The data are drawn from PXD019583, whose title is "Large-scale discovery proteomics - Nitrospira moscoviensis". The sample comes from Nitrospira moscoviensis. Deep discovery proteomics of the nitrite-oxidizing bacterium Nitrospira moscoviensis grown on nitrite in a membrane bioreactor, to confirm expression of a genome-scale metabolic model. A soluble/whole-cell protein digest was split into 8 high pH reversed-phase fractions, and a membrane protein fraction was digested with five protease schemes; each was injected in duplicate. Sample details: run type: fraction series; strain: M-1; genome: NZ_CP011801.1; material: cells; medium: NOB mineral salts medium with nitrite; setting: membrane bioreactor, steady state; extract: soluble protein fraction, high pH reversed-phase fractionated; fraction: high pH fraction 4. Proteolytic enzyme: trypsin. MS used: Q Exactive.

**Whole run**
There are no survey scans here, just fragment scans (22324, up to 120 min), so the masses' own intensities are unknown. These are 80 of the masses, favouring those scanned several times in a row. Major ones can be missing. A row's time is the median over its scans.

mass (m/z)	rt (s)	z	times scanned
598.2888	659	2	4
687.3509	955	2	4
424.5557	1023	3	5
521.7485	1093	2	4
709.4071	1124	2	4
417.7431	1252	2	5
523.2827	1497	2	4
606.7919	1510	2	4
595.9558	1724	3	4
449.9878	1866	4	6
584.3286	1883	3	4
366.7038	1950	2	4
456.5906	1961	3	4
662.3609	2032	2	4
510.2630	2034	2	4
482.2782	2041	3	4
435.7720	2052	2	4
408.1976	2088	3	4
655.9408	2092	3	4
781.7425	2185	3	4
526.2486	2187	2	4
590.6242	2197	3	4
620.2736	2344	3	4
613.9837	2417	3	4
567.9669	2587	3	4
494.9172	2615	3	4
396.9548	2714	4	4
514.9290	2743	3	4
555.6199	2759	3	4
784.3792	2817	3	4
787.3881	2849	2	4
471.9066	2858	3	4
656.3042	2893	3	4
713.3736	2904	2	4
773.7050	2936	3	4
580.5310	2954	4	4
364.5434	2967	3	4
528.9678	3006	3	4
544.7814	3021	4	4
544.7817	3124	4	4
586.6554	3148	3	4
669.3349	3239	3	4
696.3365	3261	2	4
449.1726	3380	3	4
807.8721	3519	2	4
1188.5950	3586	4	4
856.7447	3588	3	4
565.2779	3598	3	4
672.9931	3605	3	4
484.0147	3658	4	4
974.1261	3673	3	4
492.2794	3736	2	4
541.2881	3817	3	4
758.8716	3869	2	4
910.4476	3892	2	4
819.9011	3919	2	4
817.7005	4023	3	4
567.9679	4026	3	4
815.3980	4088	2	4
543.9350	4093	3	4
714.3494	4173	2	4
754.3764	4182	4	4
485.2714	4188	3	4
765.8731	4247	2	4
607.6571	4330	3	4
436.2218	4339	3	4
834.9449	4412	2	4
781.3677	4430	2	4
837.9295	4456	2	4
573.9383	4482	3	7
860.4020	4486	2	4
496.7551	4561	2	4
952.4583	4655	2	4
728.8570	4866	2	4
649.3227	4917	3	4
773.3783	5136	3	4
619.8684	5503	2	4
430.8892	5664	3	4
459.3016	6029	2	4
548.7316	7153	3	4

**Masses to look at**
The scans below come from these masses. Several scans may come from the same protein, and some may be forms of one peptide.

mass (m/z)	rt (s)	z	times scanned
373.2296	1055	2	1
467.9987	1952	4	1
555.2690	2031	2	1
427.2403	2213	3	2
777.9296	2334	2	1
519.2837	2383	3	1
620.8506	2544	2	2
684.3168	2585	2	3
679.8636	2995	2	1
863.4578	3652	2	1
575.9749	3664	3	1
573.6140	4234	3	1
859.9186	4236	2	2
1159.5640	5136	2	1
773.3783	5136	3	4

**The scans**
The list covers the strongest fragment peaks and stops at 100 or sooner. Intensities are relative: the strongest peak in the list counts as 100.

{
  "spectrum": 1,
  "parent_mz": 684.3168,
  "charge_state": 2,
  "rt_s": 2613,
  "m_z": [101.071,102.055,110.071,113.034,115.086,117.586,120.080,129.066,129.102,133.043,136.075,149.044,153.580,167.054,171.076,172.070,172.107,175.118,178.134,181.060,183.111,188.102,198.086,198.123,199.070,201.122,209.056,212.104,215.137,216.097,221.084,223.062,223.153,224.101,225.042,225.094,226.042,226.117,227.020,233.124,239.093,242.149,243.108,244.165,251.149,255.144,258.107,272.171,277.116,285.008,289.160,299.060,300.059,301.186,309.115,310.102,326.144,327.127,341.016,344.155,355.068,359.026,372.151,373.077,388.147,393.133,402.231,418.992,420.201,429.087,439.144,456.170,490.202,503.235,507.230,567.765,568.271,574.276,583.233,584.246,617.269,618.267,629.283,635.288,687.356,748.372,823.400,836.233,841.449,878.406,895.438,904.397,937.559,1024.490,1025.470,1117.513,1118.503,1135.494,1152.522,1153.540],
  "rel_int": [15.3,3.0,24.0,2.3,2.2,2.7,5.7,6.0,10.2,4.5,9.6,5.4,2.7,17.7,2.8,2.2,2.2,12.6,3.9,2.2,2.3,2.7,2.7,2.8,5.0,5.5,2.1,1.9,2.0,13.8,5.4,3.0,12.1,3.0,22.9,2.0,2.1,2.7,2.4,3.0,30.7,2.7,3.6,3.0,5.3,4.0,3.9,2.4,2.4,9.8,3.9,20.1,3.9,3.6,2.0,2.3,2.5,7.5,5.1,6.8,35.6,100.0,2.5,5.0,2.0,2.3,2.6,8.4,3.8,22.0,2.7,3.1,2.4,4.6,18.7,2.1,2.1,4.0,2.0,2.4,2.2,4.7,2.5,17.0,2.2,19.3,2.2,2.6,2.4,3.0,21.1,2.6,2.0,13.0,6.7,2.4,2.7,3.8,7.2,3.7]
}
Suggested sequence: TNQEFLQSMNR (99%)
Annotation: 101.071: imm(Q), 102.055: imm(E), 120.080: imm(F), 175.118: y1, 188.102: a2, 198.086: b2-H2O, 199.070: b2-NH3, 216.097: b2, 289.160: y2, 326.144: b3-H2O, 327.127: b3-NH3, 344.155: b3, 372.151: NQE internal, 420.201: y3, 456.170: b4-NH3, 490.202: y4-NH3, 507.230: y4, 567.765: y9-H2O++, 568.271: y9-H2O++ isotope, 618.267: y5-NH3, 635.288: y5, 748.372: y6, 878.406: y7-NH3, 895.438: y7, 1024.490: y8

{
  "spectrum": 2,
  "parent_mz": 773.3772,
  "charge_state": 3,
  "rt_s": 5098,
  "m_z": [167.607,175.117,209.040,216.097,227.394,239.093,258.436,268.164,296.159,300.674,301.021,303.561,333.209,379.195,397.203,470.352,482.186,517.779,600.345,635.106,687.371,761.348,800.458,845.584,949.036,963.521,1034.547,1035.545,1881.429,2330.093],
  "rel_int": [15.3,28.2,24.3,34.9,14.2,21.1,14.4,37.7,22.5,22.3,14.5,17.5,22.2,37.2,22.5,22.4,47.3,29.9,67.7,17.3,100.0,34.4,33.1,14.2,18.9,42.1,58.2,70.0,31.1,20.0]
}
Suggested sequence: APDSNYLPGPDDIYISPSQIR (90%)
Annotation: 175.117: y1, 268.164: LPG internal, 300.674: y5++, 482.186: PGPDD internal, 600.345: y5, 687.371: y6, 761.348: b7, 800.458: y7, 963.521: y8

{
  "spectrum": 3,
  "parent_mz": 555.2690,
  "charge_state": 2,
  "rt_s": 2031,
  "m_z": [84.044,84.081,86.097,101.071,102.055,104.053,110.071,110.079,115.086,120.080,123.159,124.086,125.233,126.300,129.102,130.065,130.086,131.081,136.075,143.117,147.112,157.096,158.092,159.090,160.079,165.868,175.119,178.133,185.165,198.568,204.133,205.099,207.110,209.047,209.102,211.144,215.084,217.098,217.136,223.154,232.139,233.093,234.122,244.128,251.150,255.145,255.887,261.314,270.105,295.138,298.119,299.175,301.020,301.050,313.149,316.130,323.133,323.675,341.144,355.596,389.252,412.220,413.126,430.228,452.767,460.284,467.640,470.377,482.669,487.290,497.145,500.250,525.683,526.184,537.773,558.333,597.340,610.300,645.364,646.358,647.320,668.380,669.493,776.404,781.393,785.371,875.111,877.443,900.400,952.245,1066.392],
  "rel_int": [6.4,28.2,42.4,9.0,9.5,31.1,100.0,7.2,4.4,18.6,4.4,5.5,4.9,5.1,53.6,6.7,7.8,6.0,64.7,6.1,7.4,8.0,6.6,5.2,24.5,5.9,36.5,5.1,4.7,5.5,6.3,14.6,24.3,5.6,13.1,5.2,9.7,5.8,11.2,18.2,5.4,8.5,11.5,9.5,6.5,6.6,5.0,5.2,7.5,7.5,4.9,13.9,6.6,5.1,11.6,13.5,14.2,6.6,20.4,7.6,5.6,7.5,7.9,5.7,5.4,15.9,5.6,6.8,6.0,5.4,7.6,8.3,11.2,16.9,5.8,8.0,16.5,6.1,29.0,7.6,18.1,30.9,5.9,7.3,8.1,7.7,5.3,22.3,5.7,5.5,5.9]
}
Suggested sequence: MTTMSAAQLR (90%)
Annotation: 84.044: imm(Q-NH3), 86.097: imm(L/I), 101.071: imm(Q), 104.053: imm(M), 158.092: y1-NH3, 175.119: y1, 205.099: a2, 215.084: b2-H2O, 233.093: b2, 316.130: b3-H2O, 430.228: y8-H2O++, 487.290: y4, 558.333: y5, 645.364: y6, 776.404: y7, 877.443: y8

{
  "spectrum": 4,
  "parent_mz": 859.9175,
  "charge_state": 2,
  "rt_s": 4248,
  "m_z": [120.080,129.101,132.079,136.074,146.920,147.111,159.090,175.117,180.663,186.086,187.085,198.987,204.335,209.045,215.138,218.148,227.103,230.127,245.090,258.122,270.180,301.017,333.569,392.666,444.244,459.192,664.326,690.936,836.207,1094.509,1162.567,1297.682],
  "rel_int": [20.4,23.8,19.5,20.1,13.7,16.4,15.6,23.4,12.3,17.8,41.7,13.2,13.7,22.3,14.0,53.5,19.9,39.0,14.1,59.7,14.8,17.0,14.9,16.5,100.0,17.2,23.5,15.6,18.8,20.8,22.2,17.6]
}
Suggested sequence: AWIDAGIEQAGYPEAK (90%)
Annotation: 129.101: y1-H2O, 136.074: imm(Y), 147.111: y1, 159.090: imm(W), 218.148: y2, 227.103: PE internal, 230.127: a2, 258.122: b2, 444.244: y4, 664.326: y6, 1094.509: b11-H2O, 1162.567: y11

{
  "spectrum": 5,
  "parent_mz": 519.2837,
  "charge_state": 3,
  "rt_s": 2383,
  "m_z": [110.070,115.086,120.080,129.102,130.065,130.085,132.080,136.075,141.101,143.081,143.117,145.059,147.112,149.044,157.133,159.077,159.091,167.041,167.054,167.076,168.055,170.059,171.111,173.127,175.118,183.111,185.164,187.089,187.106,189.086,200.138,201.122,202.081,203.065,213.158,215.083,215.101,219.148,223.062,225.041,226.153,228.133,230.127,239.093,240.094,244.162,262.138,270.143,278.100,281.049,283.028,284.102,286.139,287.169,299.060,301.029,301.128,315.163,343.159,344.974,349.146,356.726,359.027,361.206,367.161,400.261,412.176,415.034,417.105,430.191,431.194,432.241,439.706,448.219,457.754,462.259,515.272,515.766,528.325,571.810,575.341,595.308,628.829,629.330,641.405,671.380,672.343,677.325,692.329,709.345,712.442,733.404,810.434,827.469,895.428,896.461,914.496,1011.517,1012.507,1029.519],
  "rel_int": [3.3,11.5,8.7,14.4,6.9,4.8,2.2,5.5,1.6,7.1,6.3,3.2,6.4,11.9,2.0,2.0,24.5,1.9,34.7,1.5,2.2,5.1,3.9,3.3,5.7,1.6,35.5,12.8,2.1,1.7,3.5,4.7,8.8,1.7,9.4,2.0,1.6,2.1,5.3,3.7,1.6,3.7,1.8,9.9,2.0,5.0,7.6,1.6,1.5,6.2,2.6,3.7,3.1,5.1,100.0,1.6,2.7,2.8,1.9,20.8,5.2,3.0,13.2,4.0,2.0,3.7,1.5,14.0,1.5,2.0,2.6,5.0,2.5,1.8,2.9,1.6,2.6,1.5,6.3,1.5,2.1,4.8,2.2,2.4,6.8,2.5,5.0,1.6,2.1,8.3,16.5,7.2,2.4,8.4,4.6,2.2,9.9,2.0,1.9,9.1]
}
Suggested sequence: VLSGGLDSN[Deamidated]ALQRPK (99%)
Annotation: 129.102: y1-H2O, 130.085: y1-NH3, 147.112: y1, 185.164: a2, 202.081: SGG internal, 213.158: b2, 226.153: y2-H2O, 228.133: GGL internal, 244.162: y2, 286.139: GLD internal, 315.163: LSGG internal, 343.159: GGLD internal, 356.726: y6++, 400.261: y3, 457.754: y8++, 515.272: y9++, 528.325: y4, 571.810: y10++, 628.829: y12++, 629.330: y12++ isotope, 641.405: y5, 672.343: y13++, 712.442: y6, 810.434: y7-NH3, 827.469: y7, 914.496: y8, 1011.517: y9-H2O, 1012.507: y9-NH3, 1029.519: y9

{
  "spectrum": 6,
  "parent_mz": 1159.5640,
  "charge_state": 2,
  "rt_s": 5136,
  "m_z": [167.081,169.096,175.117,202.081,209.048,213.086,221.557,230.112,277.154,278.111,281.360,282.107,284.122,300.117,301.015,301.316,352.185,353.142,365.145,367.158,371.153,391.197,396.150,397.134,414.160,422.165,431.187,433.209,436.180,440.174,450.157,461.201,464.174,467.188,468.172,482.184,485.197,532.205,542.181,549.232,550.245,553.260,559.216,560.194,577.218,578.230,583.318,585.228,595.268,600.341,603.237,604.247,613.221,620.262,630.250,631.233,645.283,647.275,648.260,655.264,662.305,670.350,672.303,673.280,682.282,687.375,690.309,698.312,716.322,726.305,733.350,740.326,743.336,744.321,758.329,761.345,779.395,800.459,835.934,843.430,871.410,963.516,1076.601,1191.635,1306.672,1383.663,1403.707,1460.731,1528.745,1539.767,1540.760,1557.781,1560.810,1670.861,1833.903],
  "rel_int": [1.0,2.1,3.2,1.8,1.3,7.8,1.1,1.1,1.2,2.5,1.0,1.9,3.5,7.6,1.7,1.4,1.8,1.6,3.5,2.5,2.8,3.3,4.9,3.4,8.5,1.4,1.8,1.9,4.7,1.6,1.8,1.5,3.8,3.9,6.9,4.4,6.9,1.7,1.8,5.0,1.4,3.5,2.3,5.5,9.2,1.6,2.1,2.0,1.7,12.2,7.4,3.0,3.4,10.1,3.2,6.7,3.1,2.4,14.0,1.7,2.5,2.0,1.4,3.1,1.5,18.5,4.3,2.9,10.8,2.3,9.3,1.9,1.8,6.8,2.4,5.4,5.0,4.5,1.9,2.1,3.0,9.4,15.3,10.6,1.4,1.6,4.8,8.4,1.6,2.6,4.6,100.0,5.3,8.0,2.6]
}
The same neutral mass as scan 2, in a different charge state. The peaks in common include that scan's b7, y1, y5, y6, y7 and y8.
Suggested sequence: APDSNYLPGPDDIYISPSQIR (99%)
Annotation: 169.096: b2, 175.117: y1, 202.081: SN internal, 213.086: PD internal, 277.154: YL internal, 278.111: NY internal, 282.107: PDS-H2O internal, 284.122: b3, 300.117: PDS internal, 353.142: b4-H2O, 365.145: SNY internal, 367.158: PGPD internal, 371.153: b4, 391.197: NYL internal, 414.160: PDSN internal, 467.188: b5-H2O, 468.172: b5-NH3, 482.184: PGPDD internal, 485.197: b5, 577.218: PDSNY internal, 583.318: y5-NH3, 595.268: PGPDDI internal, 600.341: y5, 620.262: a6, 630.250: b6-H2O, 631.233: b6-NH3, 648.260: b6, 670.350: y6-NH3, 687.375: y6, 690.309: PDSNYL internal, 733.350: a7, 743.336: b7-H2O, 744.321: b7-NH3, 761.345: b7, 779.395: y14++, 800.459: y7, 835.934: y15++, 963.516: y8, 1076.601: y9, 1191.635: y10, 1306.672: y11, 1403.707: y12, 1460.731: y13, 1539.767: y14-H2O, 1540.760: y14-NH3, 1557.781: y14, 1670.861: y15, 1833.903: y16

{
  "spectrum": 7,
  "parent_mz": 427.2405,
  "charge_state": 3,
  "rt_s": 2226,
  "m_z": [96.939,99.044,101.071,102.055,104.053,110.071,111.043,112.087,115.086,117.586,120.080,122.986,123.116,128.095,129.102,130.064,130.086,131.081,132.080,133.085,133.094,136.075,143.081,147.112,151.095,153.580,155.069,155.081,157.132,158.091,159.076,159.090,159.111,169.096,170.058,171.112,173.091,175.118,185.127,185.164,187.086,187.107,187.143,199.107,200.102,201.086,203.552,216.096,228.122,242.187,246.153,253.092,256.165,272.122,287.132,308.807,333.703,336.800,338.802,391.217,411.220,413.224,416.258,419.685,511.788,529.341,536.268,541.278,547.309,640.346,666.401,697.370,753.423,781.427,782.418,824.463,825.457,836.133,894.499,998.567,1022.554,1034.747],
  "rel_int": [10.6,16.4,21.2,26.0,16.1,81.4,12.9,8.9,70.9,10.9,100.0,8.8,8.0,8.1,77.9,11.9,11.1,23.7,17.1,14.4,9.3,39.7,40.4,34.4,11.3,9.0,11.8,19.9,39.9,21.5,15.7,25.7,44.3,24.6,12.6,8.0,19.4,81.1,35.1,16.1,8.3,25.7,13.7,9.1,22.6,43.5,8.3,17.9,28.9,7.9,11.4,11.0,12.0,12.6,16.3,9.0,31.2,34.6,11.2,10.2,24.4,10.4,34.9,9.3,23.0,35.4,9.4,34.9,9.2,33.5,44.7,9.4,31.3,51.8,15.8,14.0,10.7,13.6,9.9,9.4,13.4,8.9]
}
Suggested sequence: VSAGAIDHIAVAR (99%)
Annotation: 110.071: imm(H), 112.087: imm(R-NH3), 158.091: y1-NH3, 159.111: a2, 169.096: b2-H2O, 175.118: y1, 187.107: b2, 200.102: AGA internal, 216.096: SAG internal, 246.153: y2, 287.132: SAGA internal, 333.703: y6++, 391.217: y7++, 416.258: y4, 511.788: y10++, 529.341: y5, 547.309: y11++, 666.401: y6, 781.427: y7, 894.499: y8, 1022.554: y10
Probable second peptide in the scan: AAEALALVQTHR (3+, m/z 427.24): 143.081: b2, 272.122: b3, 413.224: y3, 541.278: y4, 640.346: y5, 824.463: y7

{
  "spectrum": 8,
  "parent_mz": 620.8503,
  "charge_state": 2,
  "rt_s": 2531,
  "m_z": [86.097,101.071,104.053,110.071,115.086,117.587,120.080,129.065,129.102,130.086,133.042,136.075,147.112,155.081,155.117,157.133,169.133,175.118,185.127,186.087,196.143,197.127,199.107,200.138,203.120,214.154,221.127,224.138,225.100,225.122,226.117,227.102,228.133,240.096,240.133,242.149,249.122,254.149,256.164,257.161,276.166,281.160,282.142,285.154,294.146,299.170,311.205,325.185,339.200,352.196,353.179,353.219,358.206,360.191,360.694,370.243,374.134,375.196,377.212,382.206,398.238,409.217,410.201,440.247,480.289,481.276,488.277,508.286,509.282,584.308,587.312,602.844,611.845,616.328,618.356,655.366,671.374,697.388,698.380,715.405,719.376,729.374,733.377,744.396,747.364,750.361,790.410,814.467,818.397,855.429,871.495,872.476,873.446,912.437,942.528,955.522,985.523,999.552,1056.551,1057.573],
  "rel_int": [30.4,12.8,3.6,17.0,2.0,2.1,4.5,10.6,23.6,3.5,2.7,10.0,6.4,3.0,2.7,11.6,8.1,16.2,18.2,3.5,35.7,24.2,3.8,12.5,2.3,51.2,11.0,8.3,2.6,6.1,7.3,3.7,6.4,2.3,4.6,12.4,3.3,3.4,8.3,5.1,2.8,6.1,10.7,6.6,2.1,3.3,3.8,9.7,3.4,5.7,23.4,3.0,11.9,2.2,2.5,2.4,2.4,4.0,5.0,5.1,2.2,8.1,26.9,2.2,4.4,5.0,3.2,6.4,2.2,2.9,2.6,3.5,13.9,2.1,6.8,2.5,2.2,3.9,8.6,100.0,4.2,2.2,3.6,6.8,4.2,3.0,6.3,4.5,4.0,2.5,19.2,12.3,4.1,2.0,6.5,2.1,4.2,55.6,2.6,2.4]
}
Suggested sequence: QIGAGVPGAITTR (99%)
Annotation: 86.097: imm(L/I), 101.071: a1, 129.065: GA internal, 155.081: PG internal, 157.133: AI-CO internal, 169.133: VP-CO internal, 175.118: y1, 185.127: AI internal, 186.087: GAG internal, 197.127: VP internal, 214.154: a2, 224.138: b2-H2O, 225.122: b2-NH3, 226.117: PGA internal, 228.133: AGV internal, 242.149: b2, 254.149: GVP internal, 276.166: y2, 281.160: b3-H2O, 282.142: b3-NH3, 285.154: GAGV internal, 299.170: b3, 325.185: AGVP internal, 339.200: PGAI internal, 352.196: b4-H2O, 353.179: b4-NH3, 358.206: y7++, 377.212: y3, 409.217: b5-H2O, 410.201: b5-NH3, 440.247: PGAIT internal, 508.286: b6-H2O, 611.845: p-H2O++, 618.356: y6, 697.388: y7-H2O, 698.380: y7-NH3, 715.405: y7, 814.467: y8, 871.495: y9, 942.528: y10, 999.552: y11

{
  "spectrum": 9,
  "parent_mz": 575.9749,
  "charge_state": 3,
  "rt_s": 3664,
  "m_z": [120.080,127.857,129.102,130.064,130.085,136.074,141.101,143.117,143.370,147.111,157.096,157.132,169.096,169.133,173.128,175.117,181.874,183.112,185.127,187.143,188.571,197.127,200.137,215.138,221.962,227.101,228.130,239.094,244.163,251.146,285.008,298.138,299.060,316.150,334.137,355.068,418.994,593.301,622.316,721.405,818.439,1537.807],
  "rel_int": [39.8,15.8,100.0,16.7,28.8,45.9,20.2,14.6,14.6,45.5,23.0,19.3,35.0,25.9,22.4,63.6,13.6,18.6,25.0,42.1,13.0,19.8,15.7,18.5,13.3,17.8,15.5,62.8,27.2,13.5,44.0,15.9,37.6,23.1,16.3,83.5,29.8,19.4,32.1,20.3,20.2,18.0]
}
Suggested sequence: VGAPAAGDVGLPVSYQPK (90%)
Annotation: 129.102: a2, 130.085: y1-NH3, 136.074: imm(Y), 147.111: y1, 157.096: b2, 200.137: a3, 228.130: b3, 244.163: y2, 593.301: y11-NH3++, 622.316: y5, 818.439: y7

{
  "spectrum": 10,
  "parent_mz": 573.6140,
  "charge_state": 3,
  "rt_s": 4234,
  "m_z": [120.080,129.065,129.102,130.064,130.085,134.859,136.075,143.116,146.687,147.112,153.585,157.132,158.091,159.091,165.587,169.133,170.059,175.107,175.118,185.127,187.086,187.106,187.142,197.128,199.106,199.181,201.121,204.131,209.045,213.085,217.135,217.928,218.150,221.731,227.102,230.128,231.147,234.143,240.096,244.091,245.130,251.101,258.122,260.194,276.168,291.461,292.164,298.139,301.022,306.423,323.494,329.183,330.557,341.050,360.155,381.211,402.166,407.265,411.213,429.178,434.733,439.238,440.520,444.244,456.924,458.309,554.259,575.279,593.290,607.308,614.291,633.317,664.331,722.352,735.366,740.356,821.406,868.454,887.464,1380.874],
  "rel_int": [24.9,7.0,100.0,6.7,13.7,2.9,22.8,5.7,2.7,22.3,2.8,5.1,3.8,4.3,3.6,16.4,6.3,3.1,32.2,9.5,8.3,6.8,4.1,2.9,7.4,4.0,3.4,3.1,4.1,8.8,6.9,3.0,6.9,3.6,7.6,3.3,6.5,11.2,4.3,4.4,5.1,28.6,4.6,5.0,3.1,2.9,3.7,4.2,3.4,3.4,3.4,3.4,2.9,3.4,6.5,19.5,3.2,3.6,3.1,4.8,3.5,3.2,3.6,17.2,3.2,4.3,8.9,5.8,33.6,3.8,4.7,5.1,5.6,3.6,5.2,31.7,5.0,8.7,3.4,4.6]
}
The same neutral mass as scan 4, at another charge and at about the same time. Recurring here: scan 4's b2, y1, y2, y4 and y6.
Suggested sequence: AWIDAGIEQAGYPEAK (99%)
Annotation: 129.102: y1-H2O, 130.085: y1-NH3, 136.075: imm(Y), 147.112: y1, 159.091: imm(W), 165.587: y3-NH3++, 201.121: y2-NH3, 218.150: y2, 230.128: a2, 258.122: b2, 329.183: y3-H2O, 444.244: y4, 607.308: y5, 614.291: b6, 664.331: y6, 722.352: y14-H2O++, 735.366: y7

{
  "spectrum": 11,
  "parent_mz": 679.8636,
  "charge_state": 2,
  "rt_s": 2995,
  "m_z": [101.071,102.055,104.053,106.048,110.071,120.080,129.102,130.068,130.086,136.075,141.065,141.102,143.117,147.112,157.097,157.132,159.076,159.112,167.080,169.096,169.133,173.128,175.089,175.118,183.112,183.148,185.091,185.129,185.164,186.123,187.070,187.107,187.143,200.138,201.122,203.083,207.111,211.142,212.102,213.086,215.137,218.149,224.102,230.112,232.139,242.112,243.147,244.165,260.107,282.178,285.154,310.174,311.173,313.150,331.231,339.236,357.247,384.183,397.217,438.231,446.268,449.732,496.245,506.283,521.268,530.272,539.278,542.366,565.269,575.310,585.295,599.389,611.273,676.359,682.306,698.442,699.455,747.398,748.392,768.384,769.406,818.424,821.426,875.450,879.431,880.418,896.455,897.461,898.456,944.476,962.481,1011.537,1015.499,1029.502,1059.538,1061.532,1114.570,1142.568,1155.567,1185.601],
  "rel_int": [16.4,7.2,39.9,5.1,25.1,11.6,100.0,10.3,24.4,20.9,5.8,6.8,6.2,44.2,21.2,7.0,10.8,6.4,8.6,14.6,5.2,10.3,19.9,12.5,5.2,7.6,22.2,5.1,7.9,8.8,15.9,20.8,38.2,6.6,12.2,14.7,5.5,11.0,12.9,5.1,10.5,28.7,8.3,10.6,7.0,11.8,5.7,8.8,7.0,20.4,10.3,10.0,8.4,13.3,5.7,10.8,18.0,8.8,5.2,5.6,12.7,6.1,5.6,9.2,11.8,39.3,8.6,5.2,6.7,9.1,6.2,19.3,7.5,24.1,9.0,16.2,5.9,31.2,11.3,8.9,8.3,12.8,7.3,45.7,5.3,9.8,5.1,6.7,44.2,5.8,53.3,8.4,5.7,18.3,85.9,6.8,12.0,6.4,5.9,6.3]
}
Suggested sequence: VSLPSGAATETLGR (99%)
Annotation: 102.055: imm(E), 159.112: a2, 169.096: b2-H2O, 175.118: y1, 187.107: b2, 224.102: PSG-H2O internal, 232.139: y2, 242.112: PSG internal, 282.178: b3-H2O, 313.150: PSGA internal, 384.183: PSGAA internal, 438.231: y9++, 446.268: y4, 521.268: y11-H2O++, 530.272: y11++, 575.310: y5, 676.359: y6, 747.398: y7, 818.424: y8, 875.450: y9, 944.476: y10-H2O, 962.481: y10, 1059.538: y11
Probable second peptide in the scan: RPTTELAEMLAK (2+, m/z 680.37): 147.112: y1, 218.149: y2, 331.231: y3, 585.295: b5, 898.456: b8, 1029.502: b9

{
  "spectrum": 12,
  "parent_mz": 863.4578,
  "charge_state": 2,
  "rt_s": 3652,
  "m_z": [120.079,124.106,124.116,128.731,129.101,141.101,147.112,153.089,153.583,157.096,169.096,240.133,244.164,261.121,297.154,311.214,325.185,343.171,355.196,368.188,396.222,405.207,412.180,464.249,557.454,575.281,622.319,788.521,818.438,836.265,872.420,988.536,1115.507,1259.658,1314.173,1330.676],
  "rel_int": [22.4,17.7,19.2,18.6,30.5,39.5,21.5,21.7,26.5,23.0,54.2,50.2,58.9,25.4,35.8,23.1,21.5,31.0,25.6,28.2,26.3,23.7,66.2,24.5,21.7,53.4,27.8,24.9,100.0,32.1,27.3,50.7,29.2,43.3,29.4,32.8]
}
The same neutral mass as scan 9, at another charge and at about the same time. The peaks in common include that scan's b2, y1, y2, y5 and y7.
Suggested sequence: VGAPAAGDVGLPVSYQPK (99%)
Annotation: 129.101: a2, 147.112: y1, 157.096: b2, 240.133: APA internal, 244.164: y2, 297.154: GAPA internal, 325.185: b4, 355.196: y3-NH3, 396.222: b5, 412.180: PAAGD internal, 575.281: PVSYQ internal, 622.319: y5, 818.438: y7, 988.536: y9, 1259.658: y12, 1330.676: y13

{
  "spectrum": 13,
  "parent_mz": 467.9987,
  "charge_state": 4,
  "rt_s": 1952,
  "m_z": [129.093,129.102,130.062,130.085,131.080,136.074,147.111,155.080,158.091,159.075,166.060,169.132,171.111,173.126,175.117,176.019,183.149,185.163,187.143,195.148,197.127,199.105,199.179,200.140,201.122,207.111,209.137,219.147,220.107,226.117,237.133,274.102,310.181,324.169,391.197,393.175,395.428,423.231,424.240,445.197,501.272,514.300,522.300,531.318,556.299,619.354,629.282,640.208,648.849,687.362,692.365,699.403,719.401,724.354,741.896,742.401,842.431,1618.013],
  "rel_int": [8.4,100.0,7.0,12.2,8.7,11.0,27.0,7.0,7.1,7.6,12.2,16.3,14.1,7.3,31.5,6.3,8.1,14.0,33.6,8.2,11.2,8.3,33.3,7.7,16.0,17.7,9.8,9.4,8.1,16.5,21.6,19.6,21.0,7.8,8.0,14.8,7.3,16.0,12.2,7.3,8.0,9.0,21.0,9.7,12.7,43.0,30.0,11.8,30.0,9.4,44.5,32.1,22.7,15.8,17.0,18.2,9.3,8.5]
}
Suggested sequence: TGDIVSGQIRPPKESER (99%)
Annotation: 131.080: a2, 158.091: y1-NH3, 159.075: b2, 175.117: y1, 274.102: b3, 648.849: y11++, 692.365: y12++, 741.896: y13++, 742.401: y13++ isotope, 842.431: y7

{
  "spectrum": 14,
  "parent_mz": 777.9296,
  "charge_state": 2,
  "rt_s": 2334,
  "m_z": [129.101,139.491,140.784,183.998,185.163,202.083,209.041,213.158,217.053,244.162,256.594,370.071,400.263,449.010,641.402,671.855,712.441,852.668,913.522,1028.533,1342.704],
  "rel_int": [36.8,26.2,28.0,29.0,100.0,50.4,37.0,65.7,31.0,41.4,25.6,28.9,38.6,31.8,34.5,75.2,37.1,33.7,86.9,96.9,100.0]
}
Compared with scan 5, the neutral mass is about 0.98 Da lighter. The peaks in common include scan 5's b2, y2, y3, y5 and y6. Shifted by that mass, divided by the ion's charge: scan 5's y8 to 913.522, y9 to 1028.533, y13++ to 671.855.
Suggested sequence: VLSGGLDSNALQRPK (99%)
Annotation: 129.101: y1-H2O, 185.163: a2, 213.158: b2, 244.162: y2, 400.263: y3, 641.402: y5, 671.855: y13++, 712.441: y6, 913.522: y8, 1028.533: y9, 1342.704: y13

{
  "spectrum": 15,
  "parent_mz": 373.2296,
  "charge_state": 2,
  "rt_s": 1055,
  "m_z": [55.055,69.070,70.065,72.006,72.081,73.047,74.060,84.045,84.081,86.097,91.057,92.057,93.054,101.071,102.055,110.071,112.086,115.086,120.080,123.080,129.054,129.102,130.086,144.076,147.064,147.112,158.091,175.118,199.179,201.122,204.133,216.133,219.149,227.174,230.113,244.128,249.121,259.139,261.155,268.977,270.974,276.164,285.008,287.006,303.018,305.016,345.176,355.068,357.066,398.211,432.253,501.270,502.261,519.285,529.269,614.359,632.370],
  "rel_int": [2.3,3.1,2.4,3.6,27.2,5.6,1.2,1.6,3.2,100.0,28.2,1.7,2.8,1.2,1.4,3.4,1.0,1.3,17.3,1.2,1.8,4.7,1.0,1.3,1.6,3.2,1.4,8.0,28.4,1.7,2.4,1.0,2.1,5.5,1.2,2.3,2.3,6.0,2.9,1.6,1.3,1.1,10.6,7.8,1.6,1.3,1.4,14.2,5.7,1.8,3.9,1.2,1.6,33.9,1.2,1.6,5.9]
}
Suggested sequence: ILSGVTR (99%)
Annotation: 72.081: imm(V), 74.060: imm(T), 86.097: imm(L/I), 112.086: imm(R-NH3), 158.091: y1-NH3, 175.118: y1, 199.179: a2, 201.122: LS internal, 227.174: b2, 244.128: SGV internal, 259.139: y2-NH3, 276.164: y2, 345.176: SGVT internal, 432.253: y4, 501.270: y5-H2O, 502.261: y5-NH3, 519.285: y5, 614.359: y6-H2O, 632.370: y6

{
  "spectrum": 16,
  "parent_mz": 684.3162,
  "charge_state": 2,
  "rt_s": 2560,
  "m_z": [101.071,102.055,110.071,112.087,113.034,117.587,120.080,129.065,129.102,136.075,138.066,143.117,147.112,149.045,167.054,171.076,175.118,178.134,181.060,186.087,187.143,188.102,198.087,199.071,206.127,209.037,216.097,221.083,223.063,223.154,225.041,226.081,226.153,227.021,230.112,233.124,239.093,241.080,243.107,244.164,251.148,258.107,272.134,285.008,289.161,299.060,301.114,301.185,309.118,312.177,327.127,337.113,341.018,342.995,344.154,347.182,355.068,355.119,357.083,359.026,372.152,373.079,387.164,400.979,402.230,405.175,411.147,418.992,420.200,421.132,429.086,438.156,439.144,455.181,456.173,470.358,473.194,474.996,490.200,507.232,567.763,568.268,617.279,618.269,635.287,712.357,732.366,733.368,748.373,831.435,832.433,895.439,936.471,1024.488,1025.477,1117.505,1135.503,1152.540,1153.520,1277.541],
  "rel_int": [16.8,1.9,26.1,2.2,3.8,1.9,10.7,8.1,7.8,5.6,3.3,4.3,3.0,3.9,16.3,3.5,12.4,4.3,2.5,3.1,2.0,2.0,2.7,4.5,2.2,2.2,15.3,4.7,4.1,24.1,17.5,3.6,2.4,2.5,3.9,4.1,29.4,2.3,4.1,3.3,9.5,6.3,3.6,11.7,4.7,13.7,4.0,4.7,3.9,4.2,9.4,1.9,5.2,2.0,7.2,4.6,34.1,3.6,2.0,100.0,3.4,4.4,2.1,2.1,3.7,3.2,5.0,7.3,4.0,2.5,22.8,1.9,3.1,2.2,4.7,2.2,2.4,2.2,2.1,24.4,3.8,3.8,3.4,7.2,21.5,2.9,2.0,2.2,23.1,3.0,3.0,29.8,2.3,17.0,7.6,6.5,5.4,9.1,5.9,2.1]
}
The same precursor as scan 1. The peaks in common include that scan's y1, y2, y3, y4, y5, y6, y7 and y8.
Suggested sequence: TNQEFLQSMNR (99%)
Annotation: 101.071: imm(Q), 102.055: imm(E), 112.087: imm(R-NH3), 120.080: imm(F), 175.118: y1, 188.102: a2, 198.087: b2-H2O, 199.071: b2-NH3, 216.097: b2, 272.134: y2-NH3, 289.161: y2, 327.127: b3-NH3, 344.154: b3, 372.152: NQE internal, 387.164: QEF-H2O internal, 405.175: QEF internal, 420.200: y3, 455.181: b4-H2O, 456.173: b4-NH3, 473.194: b4, 490.200: y4-NH3, 507.232: y4, 567.763: y9-H2O++, 568.268: y9-H2O++ isotope, 617.279: y5-H2O, 618.269: y5-NH3, 635.287: y5, 748.373: y6, 895.439: y7, 1024.488: y8, 1152.540: y9

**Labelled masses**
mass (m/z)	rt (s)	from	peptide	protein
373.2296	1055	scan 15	ILSGVTR	dat
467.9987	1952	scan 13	TGDIVSGQIRPPKESER	rho
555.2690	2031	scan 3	MTTMSAAQLR	General secretion pathway protein C (A0A0K2GC34)
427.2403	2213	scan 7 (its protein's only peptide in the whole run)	VSAGAIDHIAVAR	yacO (rests on one peptide)
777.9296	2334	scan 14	VLSGGLDSNALQRPK	rho
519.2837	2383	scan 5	VLSGGLDSN[Deamidated]ALQRPK	rho
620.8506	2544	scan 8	QIGAGVPGAITTR	dat
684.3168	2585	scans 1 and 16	TNQEFLQSMNR	rho
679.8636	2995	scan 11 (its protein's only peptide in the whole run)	VSLPSGAATETLGR	tRNA threonylcarbamoyladenosine biosynthesis protein TsaE (A0A0K2GIT3) (rests on one peptide)
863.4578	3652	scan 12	VGAPAAGDVGLPVSYQPK	General secretion pathway protein C (A0A0K2GC34)
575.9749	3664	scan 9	VGAPAAGDVGLPVSYQPK	General secretion pathway protein C (A0A0K2GC34)
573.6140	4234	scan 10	AWIDAGIEQAGYPEAK	dat
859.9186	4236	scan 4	AWIDAGIEQAGYPEAK	dat
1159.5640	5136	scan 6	APDSNYLPGPDDIYISPSQIR	rho
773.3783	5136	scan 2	APDSNYLPGPDDIYISPSQIR	rho

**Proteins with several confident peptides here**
- Scans 1, 2, 5, 6, 13, 14 and 16: 4 peptides of Transcription termination factor Rho (rho, A0A0K2G8R5). These scans cover residues 75-95, 101-117, 289-303 and 413-423 of its 423 residues.
- Scans 3, 9 and 12: 2 peptides of General secretion pathway protein C (NITMOv2_2104, A0A0K2GC34). These scans cover residues 1-10 and 44-61 of its 297 residues.
- Scans 4, 8, 10 and 15: 3 peptides of D-alanine aminotransferase (dat, A0A0K2GIU1). These scans cover residues 82-97, 211-217 and 266-278 of its 288 residues.